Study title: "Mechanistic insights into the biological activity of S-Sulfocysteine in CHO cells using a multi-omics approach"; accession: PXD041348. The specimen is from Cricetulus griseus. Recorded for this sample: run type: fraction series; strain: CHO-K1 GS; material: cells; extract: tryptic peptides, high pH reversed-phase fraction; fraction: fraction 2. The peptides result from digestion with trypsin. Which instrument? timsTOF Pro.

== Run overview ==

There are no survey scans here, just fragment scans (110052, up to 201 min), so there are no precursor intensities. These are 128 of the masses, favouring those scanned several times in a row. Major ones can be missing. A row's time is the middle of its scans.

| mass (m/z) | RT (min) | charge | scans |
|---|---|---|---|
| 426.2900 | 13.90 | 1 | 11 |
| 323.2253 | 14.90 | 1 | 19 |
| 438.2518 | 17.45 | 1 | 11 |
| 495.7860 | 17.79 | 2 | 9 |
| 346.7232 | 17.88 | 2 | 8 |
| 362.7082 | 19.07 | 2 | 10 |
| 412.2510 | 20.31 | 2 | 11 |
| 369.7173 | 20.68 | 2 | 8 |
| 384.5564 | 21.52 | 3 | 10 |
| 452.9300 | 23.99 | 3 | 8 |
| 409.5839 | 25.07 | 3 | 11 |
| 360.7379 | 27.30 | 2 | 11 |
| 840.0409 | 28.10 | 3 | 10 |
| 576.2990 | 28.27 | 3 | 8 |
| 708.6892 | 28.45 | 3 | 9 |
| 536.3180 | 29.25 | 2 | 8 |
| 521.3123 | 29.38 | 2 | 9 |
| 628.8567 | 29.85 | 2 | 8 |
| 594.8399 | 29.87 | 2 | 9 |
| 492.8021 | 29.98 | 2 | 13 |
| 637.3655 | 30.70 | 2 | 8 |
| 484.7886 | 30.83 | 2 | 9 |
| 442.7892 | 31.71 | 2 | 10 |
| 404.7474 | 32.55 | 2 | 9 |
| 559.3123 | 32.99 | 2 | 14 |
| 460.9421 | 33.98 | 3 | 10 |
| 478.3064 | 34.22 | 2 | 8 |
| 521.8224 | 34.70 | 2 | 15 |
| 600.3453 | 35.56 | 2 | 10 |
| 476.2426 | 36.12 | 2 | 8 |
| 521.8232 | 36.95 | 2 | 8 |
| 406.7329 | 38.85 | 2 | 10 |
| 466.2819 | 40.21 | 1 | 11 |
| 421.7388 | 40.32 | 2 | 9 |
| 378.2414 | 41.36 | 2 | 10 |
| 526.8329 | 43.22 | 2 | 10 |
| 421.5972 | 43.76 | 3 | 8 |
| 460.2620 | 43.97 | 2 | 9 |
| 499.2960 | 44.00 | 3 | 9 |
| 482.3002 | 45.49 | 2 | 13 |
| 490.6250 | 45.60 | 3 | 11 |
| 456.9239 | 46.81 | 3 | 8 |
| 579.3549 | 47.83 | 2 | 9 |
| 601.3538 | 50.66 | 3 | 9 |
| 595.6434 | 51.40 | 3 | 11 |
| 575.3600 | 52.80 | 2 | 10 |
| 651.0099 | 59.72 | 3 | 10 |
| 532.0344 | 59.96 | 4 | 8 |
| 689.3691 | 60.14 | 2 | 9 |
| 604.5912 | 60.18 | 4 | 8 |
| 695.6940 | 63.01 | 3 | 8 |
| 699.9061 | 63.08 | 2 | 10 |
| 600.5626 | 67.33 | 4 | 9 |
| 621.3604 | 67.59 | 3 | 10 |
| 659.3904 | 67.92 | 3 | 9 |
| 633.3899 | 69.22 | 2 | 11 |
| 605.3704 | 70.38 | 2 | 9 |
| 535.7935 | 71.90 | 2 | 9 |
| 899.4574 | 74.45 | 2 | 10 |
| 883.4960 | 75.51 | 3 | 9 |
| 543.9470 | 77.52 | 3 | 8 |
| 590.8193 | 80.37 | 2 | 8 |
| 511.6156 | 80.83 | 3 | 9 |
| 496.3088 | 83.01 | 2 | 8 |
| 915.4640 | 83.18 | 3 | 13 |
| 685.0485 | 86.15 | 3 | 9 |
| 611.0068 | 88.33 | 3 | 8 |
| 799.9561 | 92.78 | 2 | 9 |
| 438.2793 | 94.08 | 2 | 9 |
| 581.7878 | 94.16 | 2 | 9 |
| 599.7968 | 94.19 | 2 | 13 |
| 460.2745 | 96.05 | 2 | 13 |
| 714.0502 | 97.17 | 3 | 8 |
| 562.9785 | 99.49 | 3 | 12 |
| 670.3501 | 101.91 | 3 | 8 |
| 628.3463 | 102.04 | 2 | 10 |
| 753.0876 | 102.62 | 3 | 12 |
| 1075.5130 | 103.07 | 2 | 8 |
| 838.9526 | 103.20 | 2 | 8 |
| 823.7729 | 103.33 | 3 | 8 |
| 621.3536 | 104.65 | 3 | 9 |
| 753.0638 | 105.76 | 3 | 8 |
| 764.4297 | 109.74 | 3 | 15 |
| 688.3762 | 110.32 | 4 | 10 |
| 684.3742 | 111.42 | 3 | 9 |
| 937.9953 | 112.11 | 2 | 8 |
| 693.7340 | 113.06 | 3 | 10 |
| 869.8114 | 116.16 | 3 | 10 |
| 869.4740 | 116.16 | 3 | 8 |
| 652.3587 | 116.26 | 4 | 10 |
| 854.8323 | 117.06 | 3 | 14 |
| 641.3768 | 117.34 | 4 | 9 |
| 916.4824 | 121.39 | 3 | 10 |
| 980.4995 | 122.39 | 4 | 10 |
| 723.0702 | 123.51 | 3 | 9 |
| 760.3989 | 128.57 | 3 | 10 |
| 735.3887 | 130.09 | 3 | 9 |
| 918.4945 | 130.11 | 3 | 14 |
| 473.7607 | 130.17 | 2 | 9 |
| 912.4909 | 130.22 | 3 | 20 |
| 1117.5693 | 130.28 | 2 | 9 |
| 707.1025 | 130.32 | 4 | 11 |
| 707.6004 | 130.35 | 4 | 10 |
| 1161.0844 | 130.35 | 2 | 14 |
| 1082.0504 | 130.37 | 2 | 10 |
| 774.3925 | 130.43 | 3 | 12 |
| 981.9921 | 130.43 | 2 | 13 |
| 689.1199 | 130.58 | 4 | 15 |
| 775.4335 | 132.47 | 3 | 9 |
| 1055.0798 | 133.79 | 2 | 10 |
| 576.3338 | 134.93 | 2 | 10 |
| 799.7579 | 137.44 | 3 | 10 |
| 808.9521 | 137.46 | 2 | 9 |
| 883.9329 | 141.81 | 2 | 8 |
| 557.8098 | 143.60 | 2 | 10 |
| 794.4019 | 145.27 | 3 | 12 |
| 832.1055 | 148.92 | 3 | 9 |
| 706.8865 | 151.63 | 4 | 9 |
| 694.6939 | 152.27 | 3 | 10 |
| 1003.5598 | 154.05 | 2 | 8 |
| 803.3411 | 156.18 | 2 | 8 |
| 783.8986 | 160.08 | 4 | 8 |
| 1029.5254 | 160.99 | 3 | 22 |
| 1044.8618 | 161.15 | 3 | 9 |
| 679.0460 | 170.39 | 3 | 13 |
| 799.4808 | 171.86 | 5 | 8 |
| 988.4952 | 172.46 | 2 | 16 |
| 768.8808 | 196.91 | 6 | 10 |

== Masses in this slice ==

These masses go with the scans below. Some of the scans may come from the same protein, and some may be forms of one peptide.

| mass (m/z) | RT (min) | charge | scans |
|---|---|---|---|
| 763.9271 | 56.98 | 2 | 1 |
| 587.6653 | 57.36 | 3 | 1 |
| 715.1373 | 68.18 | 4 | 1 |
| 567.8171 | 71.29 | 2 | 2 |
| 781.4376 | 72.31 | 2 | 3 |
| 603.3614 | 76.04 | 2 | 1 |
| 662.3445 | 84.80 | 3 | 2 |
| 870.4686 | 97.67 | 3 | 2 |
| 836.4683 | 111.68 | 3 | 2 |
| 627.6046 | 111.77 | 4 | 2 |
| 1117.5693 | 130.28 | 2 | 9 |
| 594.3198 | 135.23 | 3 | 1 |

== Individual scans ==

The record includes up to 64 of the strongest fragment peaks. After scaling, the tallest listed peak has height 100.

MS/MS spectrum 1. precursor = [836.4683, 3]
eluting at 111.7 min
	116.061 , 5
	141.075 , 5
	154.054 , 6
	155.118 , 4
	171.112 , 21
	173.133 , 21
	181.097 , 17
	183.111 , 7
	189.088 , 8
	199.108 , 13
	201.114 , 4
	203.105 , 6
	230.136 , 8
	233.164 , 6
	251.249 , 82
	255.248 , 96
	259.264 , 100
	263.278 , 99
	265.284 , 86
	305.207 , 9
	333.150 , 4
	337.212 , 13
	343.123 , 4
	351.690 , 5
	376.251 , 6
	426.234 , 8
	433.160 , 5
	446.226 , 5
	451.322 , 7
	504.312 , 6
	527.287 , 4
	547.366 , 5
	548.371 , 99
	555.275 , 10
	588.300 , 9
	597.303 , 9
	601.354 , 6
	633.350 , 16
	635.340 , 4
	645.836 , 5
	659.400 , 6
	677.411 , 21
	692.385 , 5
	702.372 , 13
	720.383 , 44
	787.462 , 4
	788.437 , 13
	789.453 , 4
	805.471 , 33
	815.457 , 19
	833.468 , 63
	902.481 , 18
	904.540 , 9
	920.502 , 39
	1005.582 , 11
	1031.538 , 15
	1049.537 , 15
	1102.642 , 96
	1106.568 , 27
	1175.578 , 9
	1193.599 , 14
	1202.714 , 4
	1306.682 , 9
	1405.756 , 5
Top hit: (tmtpro)-AQESISEGSLVPTVQEPK(tmtpro)
Reliability: 99%
Next best: none close
Peak identities: 171.112 -> int(PT-CO), 181.097 -> int(PT-H2O), 199.108 -> int(PT), 376.251 -> b(1), 426.234 -> int(PTVQ), 451.322 -> y(1), 504.312 -> b(2), 548.371 -> y(2), 555.275 -> int(PTVQE), 601.354 -> y(8)^2+, 633.350 -> b(3), 659.400 -> y(3)-H2O, 677.411 -> y(3), 692.385 -> a(4), 702.372 -> b(4)-H2O, 720.383 -> b(4), 787.462 -> y(4)-H2O, 788.437 -> y(4)-NH3, 805.471 -> y(4), 815.457 -> b(5)-H2O, 833.468 -> b(5), 902.481 -> b(6)-H2O, 904.540 -> y(5), 920.502 -> b(6), 1005.582 -> y(6), 1031.538 -> b(7)-H2O, 1049.537 -> b(7), 1102.642 -> y(7), 1106.568 -> b(8), 1175.578 -> b(9)-H2O, 1193.599 -> b(9), 1306.682 -> b(10), 1405.756 -> b(11)

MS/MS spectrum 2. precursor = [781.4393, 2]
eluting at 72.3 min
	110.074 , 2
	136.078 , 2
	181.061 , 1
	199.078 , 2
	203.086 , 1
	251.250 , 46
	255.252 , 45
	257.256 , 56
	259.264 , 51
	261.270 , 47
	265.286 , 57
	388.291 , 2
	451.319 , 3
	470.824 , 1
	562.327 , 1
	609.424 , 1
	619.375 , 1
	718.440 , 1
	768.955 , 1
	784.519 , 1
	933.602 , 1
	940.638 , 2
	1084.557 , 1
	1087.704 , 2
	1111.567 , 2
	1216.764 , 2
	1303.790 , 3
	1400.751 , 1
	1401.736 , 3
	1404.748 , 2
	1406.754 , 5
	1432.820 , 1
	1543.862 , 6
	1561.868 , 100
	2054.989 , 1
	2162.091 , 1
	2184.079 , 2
Top hit: (ac)-SESEFGK(tmtpro)K(tmtpro)
Reliability: 90%
Next best: none close
Peak identities: 451.319 -> y(1), 940.638 -> y(3), 1087.704 -> y(4), 1111.567 -> b(7), 1216.764 -> y(5), 1303.790 -> y(6), 1432.820 -> y(7), 1561.868 -> precursor

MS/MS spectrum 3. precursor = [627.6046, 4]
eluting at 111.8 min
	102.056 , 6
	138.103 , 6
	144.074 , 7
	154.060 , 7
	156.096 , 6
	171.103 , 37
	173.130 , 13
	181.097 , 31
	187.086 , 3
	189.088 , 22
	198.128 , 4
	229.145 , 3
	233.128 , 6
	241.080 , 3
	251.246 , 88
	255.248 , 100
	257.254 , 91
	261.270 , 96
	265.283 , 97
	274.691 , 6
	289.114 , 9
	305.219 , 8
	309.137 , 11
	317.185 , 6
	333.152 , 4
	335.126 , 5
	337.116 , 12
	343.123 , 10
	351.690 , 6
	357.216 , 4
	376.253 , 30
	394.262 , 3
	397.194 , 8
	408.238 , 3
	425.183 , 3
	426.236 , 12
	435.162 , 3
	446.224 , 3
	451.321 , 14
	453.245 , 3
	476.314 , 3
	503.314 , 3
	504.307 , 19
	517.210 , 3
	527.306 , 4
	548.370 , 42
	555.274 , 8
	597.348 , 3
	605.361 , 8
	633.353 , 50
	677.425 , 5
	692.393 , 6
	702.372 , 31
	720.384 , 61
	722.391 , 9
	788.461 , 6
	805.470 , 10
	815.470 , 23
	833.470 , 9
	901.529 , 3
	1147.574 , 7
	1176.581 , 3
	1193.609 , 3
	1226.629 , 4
Same neutral mass as scan 1, in a different charge state and at about the same time. The peaks in common include scan 1's b(3), b(4), b(5), b(9), y(1), y(2), y(3) and y(4).
Top hit: (tmtpro)-AQESISEGSLVPTVQEPK(tmtpro)
Reliability: 99%
Next best: none close
Peak identities: 102.056 -> immonium E, 274.691 -> y(2)^2+, 357.216 -> int(GSLV), 376.253 -> b(1), 426.236 -> int(PTVQ), 451.321 -> y(1), 476.314 -> a(2), 504.307 -> b(2), 548.370 -> y(2), 555.274 -> int(PTVQE), 605.361 -> a(3), 633.353 -> b(3), 677.425 -> y(3), 692.393 -> a(4), 702.372 -> b(4)-H2O, 720.384 -> b(4), 788.461 -> y(4)-NH3, 805.470 -> y(4), 815.470 -> b(5)-H2O, 833.470 -> b(5), 1176.581 -> b(9)-NH3, 1193.609 -> b(9)

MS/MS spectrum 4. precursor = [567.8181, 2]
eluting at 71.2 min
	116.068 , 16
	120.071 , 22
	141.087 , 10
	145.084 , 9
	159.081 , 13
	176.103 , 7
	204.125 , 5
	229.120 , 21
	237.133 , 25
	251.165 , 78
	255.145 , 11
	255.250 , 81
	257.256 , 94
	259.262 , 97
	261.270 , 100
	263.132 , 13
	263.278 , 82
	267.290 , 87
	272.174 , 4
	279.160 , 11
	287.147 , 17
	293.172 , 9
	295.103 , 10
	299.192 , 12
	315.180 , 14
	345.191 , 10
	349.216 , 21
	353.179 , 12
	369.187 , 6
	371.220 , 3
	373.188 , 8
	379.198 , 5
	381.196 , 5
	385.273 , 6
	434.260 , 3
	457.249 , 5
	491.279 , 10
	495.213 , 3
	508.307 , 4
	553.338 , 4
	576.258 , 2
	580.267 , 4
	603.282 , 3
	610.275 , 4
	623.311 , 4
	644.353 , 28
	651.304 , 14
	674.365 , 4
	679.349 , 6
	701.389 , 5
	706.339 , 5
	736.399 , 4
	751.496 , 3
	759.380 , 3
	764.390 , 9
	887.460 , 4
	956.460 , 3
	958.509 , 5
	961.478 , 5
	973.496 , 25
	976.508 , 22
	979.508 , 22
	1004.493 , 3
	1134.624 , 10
Top hit: no confident match

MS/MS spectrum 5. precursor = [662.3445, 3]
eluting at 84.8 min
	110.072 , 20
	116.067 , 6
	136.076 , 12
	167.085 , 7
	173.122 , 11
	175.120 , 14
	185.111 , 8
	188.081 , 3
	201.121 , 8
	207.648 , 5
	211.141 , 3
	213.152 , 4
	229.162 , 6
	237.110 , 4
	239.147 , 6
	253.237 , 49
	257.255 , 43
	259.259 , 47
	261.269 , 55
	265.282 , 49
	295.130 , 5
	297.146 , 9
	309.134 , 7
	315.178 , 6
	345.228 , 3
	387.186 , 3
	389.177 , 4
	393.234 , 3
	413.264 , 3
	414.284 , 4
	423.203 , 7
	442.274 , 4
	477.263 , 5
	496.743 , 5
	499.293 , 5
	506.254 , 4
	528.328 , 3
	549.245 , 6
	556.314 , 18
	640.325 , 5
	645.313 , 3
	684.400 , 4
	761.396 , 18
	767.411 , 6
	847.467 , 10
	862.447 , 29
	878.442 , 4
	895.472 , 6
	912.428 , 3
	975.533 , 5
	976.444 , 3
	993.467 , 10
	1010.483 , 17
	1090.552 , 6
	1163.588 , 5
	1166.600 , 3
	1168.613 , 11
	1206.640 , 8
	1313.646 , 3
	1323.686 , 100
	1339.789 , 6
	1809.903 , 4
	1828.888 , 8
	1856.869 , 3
Top hit: (tmtpro)-HGGPNQDLTVLEMNR
Reliability: 99%
Next best: none close
Peak identities: 110.072 -> immonium H, 175.120 -> y(1), 414.284 -> a(1), 442.274 -> b(1), 496.743 -> b(7)-H2O^2+, 499.293 -> b(2), 528.328 -> a(3), 549.245 -> y(4), 556.314 -> b(3), 645.313 -> y(5)-NH3, 761.396 -> y(6), 767.411 -> b(5), 862.447 -> y(7), 878.442 -> b(6)-NH3, 895.472 -> b(6), 975.533 -> y(8), 993.467 -> b(7)-NH3, 1010.483 -> b(7), 1090.552 -> y(9), 1323.686 -> b(10)

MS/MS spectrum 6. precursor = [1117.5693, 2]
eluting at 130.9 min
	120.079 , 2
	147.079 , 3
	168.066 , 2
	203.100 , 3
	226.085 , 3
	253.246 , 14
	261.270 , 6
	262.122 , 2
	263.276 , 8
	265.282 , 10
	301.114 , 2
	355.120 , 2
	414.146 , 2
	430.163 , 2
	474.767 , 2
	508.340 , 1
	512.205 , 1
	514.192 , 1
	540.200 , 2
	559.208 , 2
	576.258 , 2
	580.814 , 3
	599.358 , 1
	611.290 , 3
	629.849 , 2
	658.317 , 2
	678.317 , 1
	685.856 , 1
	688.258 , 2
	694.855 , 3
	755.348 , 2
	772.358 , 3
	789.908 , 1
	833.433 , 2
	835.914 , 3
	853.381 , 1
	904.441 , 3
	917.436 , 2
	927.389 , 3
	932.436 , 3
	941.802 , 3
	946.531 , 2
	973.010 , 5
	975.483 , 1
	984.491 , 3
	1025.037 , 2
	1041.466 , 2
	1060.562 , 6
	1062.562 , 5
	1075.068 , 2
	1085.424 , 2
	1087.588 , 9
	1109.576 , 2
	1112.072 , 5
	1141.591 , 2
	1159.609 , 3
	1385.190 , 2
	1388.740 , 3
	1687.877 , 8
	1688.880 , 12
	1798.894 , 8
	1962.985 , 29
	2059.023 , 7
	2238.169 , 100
Top hit: not identified

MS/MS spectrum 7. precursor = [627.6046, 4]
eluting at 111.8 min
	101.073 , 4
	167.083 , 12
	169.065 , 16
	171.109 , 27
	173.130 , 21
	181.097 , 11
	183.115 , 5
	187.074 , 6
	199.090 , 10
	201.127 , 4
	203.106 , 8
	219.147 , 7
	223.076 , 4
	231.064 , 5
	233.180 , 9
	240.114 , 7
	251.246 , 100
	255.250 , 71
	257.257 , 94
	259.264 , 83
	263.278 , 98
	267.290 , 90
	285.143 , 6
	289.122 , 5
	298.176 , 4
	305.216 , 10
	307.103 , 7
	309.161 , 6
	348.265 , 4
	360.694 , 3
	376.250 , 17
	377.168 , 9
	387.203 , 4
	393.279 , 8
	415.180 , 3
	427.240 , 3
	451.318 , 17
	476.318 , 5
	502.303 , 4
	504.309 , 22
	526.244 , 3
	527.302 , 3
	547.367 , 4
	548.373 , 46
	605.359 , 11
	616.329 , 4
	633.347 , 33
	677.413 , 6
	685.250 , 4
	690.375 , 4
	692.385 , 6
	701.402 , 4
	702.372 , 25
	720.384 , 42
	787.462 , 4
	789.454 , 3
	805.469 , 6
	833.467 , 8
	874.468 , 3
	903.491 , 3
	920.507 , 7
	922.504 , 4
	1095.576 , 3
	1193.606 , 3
Same precursor as scan 3 and at about the same time. Shared peaks include scan 3's b(3), b(4), b(5), b(9), y(1), y(2), y(3) and y(4).
Top hit: (tmtpro)-AQESISEGSLVPTVQEPK(tmtpro)
Reliability: 99%
Next best: none close
Peak identities: 298.176 -> int(VPT), 305.216 -> intact tag, 376.250 -> b(1), 451.318 -> y(1), 476.318 -> a(2), 504.309 -> b(2), 548.373 -> y(2), 605.359 -> a(3), 616.329 -> b(3)-NH3, 633.347 -> b(3), 677.413 -> y(3), 692.385 -> a(4), 702.372 -> b(4)-H2O, 720.384 -> b(4), 787.462 -> y(4)-H2O, 805.469 -> y(4), 833.467 -> b(5), 920.507 -> b(6), 1193.606 -> b(9)

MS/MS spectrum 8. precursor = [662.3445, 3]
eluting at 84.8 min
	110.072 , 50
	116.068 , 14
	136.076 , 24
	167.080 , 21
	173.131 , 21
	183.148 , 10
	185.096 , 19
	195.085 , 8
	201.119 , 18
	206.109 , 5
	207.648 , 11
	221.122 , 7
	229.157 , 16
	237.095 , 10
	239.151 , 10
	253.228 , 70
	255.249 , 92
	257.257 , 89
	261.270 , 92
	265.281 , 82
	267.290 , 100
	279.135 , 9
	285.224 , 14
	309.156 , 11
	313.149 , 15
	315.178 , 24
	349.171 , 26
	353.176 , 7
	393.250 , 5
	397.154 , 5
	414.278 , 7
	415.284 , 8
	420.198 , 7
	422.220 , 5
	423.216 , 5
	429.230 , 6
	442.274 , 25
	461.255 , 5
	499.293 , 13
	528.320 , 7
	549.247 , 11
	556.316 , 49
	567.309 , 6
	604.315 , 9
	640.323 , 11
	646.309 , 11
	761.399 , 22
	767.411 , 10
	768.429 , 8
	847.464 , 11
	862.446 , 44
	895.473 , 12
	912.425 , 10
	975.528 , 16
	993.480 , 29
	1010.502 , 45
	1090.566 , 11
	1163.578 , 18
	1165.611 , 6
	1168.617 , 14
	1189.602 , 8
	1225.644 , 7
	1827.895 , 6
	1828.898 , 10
The same precursor as scan 5 and at about the same time. Recurring here: that scan's b(5), b(6), b(7), y(4), y(6), y(7), y(8) and y(9).
Top hit: (tmtpro)-HGGPNQDLTVLEMNR
Reliability: 99%
Next best: none close
Peak identities: 110.072 -> immonium H, 414.278 -> a(1), 420.198 -> y(3), 423.216 -> y(7)-NH3^2+, 442.274 -> b(1), 499.293 -> b(2), 528.320 -> a(3), 549.247 -> y(4), 556.316 -> b(3), 604.315 -> b(9)-NH3^2+, 761.399 -> y(6), 767.411 -> b(5), 862.446 -> y(7), 895.473 -> b(6), 975.528 -> y(8), 993.480 -> b(7)-NH3, 1010.502 -> b(7), 1090.566 -> y(9)

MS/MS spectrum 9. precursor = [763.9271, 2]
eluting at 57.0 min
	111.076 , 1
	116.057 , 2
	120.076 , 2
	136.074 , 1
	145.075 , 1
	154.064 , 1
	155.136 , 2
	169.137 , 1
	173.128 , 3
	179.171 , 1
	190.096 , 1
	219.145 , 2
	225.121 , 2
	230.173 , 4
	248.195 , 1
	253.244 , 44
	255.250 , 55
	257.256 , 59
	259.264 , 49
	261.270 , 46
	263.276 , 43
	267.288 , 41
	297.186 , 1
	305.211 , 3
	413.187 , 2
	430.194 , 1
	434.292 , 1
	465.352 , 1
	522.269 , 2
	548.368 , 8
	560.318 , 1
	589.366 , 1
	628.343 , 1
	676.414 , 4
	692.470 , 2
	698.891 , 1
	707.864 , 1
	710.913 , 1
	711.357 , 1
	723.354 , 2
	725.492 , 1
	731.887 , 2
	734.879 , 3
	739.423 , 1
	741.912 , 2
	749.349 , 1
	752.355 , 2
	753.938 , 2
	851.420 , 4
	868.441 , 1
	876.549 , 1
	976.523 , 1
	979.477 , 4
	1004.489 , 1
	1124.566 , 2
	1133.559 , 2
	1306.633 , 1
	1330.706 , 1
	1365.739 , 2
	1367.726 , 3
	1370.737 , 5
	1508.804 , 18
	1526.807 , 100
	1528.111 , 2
Top hit: (tmtpro)-GC(cam)ETVQPK(tmtpro)
Reliability: 90%
Next best: none close
Peak identities: 305.211 -> intact tag, 434.292 -> y(1)-NH3, 522.269 -> b(2), 548.368 -> y(2), 752.355 -> b(4), 851.420 -> b(5), 876.549 -> y(5), 979.477 -> b(6)

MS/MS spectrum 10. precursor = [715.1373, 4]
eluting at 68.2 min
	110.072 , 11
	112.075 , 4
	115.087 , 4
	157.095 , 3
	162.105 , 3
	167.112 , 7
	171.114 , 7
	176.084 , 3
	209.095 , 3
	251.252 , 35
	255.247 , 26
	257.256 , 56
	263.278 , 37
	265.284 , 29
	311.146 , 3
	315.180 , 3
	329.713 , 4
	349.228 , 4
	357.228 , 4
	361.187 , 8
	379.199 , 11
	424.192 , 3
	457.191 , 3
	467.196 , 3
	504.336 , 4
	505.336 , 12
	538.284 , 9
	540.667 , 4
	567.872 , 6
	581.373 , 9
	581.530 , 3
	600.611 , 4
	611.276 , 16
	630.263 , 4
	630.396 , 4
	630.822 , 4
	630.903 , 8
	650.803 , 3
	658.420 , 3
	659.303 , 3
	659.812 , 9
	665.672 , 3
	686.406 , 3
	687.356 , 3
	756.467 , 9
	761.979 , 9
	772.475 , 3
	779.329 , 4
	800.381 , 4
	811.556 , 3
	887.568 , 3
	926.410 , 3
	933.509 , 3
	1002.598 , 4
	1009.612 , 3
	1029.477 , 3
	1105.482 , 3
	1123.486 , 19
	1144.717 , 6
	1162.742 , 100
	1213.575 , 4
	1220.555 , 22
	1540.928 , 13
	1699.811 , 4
Top hit: (tmtpro)-TVPQK(tmtpro)PPPSPPPTEEEPEHR
Reliability: 90%
Next best: none close
Peak identities: 110.072 -> immonium H, 379.199 -> int(PPPS), 424.192 -> y(3)-NH3, 457.191 -> int(PTEE), 505.336 -> b(2), 630.396 -> b(6)^2+, 650.803 -> y(11)-NH3^2+, 658.420 -> int(PQK(tmtpro)), 659.303 -> y(11)^2+, 761.979 -> b(9)-H2O^2+, 779.329 -> y(6)-NH3, 1105.482 -> y(9)-H2O, 1123.486 -> y(9), 1144.717 -> b(5)-H2O, 1162.742 -> b(5), 1220.555 -> y(10), 1540.928 -> b(9)

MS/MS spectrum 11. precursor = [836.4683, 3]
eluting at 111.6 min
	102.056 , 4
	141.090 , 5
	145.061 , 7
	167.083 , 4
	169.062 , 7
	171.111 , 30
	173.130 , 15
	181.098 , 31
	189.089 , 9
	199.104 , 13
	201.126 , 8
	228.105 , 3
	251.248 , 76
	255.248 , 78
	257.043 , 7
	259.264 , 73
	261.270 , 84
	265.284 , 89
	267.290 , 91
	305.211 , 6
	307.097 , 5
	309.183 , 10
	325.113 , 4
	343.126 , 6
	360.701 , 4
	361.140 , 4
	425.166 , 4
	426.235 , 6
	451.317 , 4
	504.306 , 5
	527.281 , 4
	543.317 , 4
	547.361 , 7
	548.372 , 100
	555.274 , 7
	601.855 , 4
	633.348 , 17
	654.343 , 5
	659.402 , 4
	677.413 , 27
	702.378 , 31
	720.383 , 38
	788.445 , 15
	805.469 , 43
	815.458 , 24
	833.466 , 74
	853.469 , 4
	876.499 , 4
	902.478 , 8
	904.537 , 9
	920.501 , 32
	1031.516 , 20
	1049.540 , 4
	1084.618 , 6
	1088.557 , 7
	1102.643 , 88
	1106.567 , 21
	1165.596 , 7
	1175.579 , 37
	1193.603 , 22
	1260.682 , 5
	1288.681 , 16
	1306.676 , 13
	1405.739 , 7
Same precursor as scan 1 and at about the same time. Shared peaks include that scan's b(10), b(11), y(1), y(2), y(3), y(4), y(5) and y(7).
Top hit: (tmtpro)-AQESISEGSLVPTVQEPK(tmtpro)
Reliability: 99%
Next best: none close
Peak identities: 102.056 -> immonium E, 145.061 -> int(GS), 305.211 -> intact tag, 426.235 -> int(PTVQ), 451.317 -> y(1), 504.306 -> b(2), 543.317 -> y(7)-NH3^2+, 548.372 -> y(2), 555.274 -> int(PTVQE), 633.348 -> b(3), 659.402 -> y(3)-H2O, 677.413 -> y(3), 702.378 -> b(4)-H2O, 720.383 -> b(4), 788.445 -> y(4)-NH3, 805.469 -> y(4), 815.458 -> b(5)-H2O, 833.466 -> b(5), 902.478 -> b(6)-H2O, 904.537 -> y(5), 920.501 -> b(6), 1031.516 -> b(7)-H2O, 1049.540 -> b(7), 1084.618 -> y(7)-H2O, 1088.557 -> b(8)-H2O, 1102.643 -> y(7), 1106.567 -> b(8), 1165.596 -> a(9), 1175.579 -> b(9)-H2O, 1193.603 -> b(9), 1288.681 -> b(10)-H2O, 1306.676 -> b(10), 1405.739 -> b(11)

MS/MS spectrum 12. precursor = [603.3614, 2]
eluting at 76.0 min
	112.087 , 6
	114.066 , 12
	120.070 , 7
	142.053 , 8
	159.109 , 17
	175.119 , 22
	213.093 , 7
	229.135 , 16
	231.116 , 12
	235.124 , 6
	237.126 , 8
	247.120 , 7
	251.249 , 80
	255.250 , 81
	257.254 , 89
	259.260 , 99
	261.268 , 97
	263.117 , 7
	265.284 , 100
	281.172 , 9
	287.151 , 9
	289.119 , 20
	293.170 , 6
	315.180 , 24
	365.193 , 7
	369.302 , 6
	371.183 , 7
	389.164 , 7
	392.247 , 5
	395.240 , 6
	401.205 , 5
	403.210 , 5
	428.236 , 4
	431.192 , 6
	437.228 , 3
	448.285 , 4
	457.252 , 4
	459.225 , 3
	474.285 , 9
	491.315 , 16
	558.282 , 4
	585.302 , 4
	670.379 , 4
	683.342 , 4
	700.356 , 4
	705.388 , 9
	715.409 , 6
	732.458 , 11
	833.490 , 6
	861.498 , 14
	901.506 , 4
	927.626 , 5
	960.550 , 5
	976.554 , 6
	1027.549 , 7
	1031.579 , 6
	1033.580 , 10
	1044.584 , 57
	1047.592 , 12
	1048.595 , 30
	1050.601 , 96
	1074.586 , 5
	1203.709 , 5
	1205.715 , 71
Top hit: (tmtpro)-SVIQEVAR
Reliability: 90%
Next best: none close
Peak identities: 112.087 -> immonium R-NH3, 175.119 -> y(1), 392.247 -> b(1), 491.315 -> b(2), 585.302 -> y(5)-NH3, 715.409 -> y(6), 732.458 -> b(4), 861.498 -> b(5), 1205.715 -> precursor

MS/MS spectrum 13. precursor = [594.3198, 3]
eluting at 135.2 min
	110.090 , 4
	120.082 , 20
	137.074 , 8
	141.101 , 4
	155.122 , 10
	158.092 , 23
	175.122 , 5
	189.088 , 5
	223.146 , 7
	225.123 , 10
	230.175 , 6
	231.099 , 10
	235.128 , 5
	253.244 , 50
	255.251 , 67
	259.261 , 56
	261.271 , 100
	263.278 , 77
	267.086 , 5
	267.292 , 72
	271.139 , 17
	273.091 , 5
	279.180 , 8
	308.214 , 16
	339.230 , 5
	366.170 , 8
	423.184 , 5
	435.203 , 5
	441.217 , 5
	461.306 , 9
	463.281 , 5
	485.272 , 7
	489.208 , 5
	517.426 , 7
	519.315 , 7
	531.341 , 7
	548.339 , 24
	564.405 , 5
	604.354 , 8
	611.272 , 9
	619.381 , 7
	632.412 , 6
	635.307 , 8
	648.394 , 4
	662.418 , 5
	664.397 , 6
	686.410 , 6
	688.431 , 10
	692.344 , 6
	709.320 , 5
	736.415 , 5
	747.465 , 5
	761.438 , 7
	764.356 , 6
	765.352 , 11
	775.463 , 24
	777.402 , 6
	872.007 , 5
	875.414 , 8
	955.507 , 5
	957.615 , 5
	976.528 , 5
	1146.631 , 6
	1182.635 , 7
Top hit: (tmtpro)-VGSLNLEELSEMR
Reliability: 75%
Next best: none close
Peak identities: 158.092 -> y(1)-NH3, 175.122 -> y(1), 435.203 -> y(3), 461.306 -> b(2), 548.339 -> b(3), 635.307 -> y(5), 747.465 -> a(5), 764.356 -> y(6), 775.463 -> b(5), 1146.631 -> b(8)

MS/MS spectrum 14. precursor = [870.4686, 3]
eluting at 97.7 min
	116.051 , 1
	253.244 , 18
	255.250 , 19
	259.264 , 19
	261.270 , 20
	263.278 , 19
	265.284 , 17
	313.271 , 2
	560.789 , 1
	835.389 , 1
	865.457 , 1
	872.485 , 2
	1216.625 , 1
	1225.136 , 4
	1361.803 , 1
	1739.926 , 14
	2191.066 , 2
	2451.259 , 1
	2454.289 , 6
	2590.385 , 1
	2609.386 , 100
Top hit: (tmtpro)-LC(cam)EELNGEALESQQK(tmtpro)PR
Reliability: 60%
Next best: none close
Peak identities: 2609.386 -> precursor

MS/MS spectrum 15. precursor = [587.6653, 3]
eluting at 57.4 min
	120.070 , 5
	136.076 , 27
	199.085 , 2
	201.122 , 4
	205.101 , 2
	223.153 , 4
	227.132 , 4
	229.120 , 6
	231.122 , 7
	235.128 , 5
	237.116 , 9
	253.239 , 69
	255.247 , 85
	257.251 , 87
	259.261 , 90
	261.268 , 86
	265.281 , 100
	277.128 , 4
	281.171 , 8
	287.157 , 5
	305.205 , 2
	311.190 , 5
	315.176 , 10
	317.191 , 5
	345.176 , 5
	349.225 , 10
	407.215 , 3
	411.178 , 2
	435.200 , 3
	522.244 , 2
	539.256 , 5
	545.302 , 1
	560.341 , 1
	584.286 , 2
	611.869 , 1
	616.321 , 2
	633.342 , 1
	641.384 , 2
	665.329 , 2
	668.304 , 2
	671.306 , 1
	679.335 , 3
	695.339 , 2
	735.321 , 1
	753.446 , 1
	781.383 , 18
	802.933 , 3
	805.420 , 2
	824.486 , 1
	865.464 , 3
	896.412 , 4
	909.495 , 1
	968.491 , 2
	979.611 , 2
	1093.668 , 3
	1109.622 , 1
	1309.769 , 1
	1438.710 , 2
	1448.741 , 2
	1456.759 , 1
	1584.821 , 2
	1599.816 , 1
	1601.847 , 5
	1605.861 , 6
Top hit: (tmtpro)-QK(tmtpro)DLESNYR
Reliability: 90%
Next best: none close
Peak identities: 136.076 -> immonium Y, 435.200 -> y(3)-NH3, 539.256 -> y(4), 611.869 -> b(5)^2+, 668.304 -> y(5), 781.383 -> y(6), 896.412 -> y(7), 1093.668 -> b(4), 1309.769 -> b(6)

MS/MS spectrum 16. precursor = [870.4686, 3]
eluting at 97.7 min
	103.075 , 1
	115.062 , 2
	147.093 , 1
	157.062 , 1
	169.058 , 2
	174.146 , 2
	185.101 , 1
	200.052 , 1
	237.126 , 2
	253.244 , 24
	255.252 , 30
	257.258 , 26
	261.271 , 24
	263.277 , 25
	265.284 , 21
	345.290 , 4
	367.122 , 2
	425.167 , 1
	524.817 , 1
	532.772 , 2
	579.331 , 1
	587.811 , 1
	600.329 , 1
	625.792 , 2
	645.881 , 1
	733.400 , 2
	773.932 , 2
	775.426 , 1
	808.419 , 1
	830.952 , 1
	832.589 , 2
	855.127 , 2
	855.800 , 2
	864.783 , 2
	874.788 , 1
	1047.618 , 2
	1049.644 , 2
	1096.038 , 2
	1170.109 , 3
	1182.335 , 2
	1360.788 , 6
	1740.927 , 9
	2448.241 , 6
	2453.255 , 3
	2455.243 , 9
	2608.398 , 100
Top hit: (tmtpro)-LC(cam)EELNGEALESQQK(tmtpro)PR
Reliability: 90%
Next best: none close
Peak identities: 773.932 -> y(11)^2+, 830.952 -> y(12)^2+, 864.783 -> precursor-NH3^3+, 1047.618 -> y(6), 1360.788 -> y(9)

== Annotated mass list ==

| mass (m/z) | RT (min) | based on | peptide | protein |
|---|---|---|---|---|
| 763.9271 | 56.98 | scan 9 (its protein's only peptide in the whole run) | (tmtpro)-GC(cam)ETVQPK(tmtpro) | PHD and RING finger domain-containing protein 1 (A0A061ICT2) (rests on one peptide) |
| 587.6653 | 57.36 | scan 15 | (tmtpro)-QK(tmtpro)DLESNYR | Os9 |
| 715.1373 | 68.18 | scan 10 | (tmtpro)-TVPQK(tmtpro)PPPSPPPTEEEPEHR | Os9 |
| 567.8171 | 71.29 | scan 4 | unassigned | - |
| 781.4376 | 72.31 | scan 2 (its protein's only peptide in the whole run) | (ac)-SESEFGK(tmtpro)K(tmtpro) | MICOS complex subunit MIC10 (A0A061IEJ4) (rests on one peptide) |
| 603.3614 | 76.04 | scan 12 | (tmtpro)-SVIQEVAR | Tmx3 |
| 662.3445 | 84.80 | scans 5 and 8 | (tmtpro)-HGGPNQDLTVLEMNR | Os9 |
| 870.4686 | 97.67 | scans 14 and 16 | (tmtpro)-LC(cam)EELNGEALESQQK(tmtpro)PR | Exonuclease 3'-5' domain-containing protein 2 (A0A8C2MUH5) |
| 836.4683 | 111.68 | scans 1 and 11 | (tmtpro)-AQESISEGSLVPTVQEPK(tmtpro) | Tmx3 |
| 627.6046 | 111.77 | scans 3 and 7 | (tmtpro)-AQESISEGSLVPTVQEPK(tmtpro) | Tmx3 |
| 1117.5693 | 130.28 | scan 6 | unassigned | - |
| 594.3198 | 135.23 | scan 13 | (tmtpro)-VGSLNLEELSEMR (uncertain) | Os9, if the peptide is right |

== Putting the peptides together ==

- Scans 1, 3, 7, 11 and 12: 2 peptides of protein disulfide-isomerase (Tmx3, A0A9J7FHT2). These scans cover residues 297-304 and 457-474 of its 482 residues.
- Scans 5, 8, 10 and 15: 3 peptides of Endoplasmic reticulum lectin (Os9, A0A9J7H8W3). These scans cover residues 579-598, 608-622 and 698-706 of its 725 residues. Scan 13 may belong here too.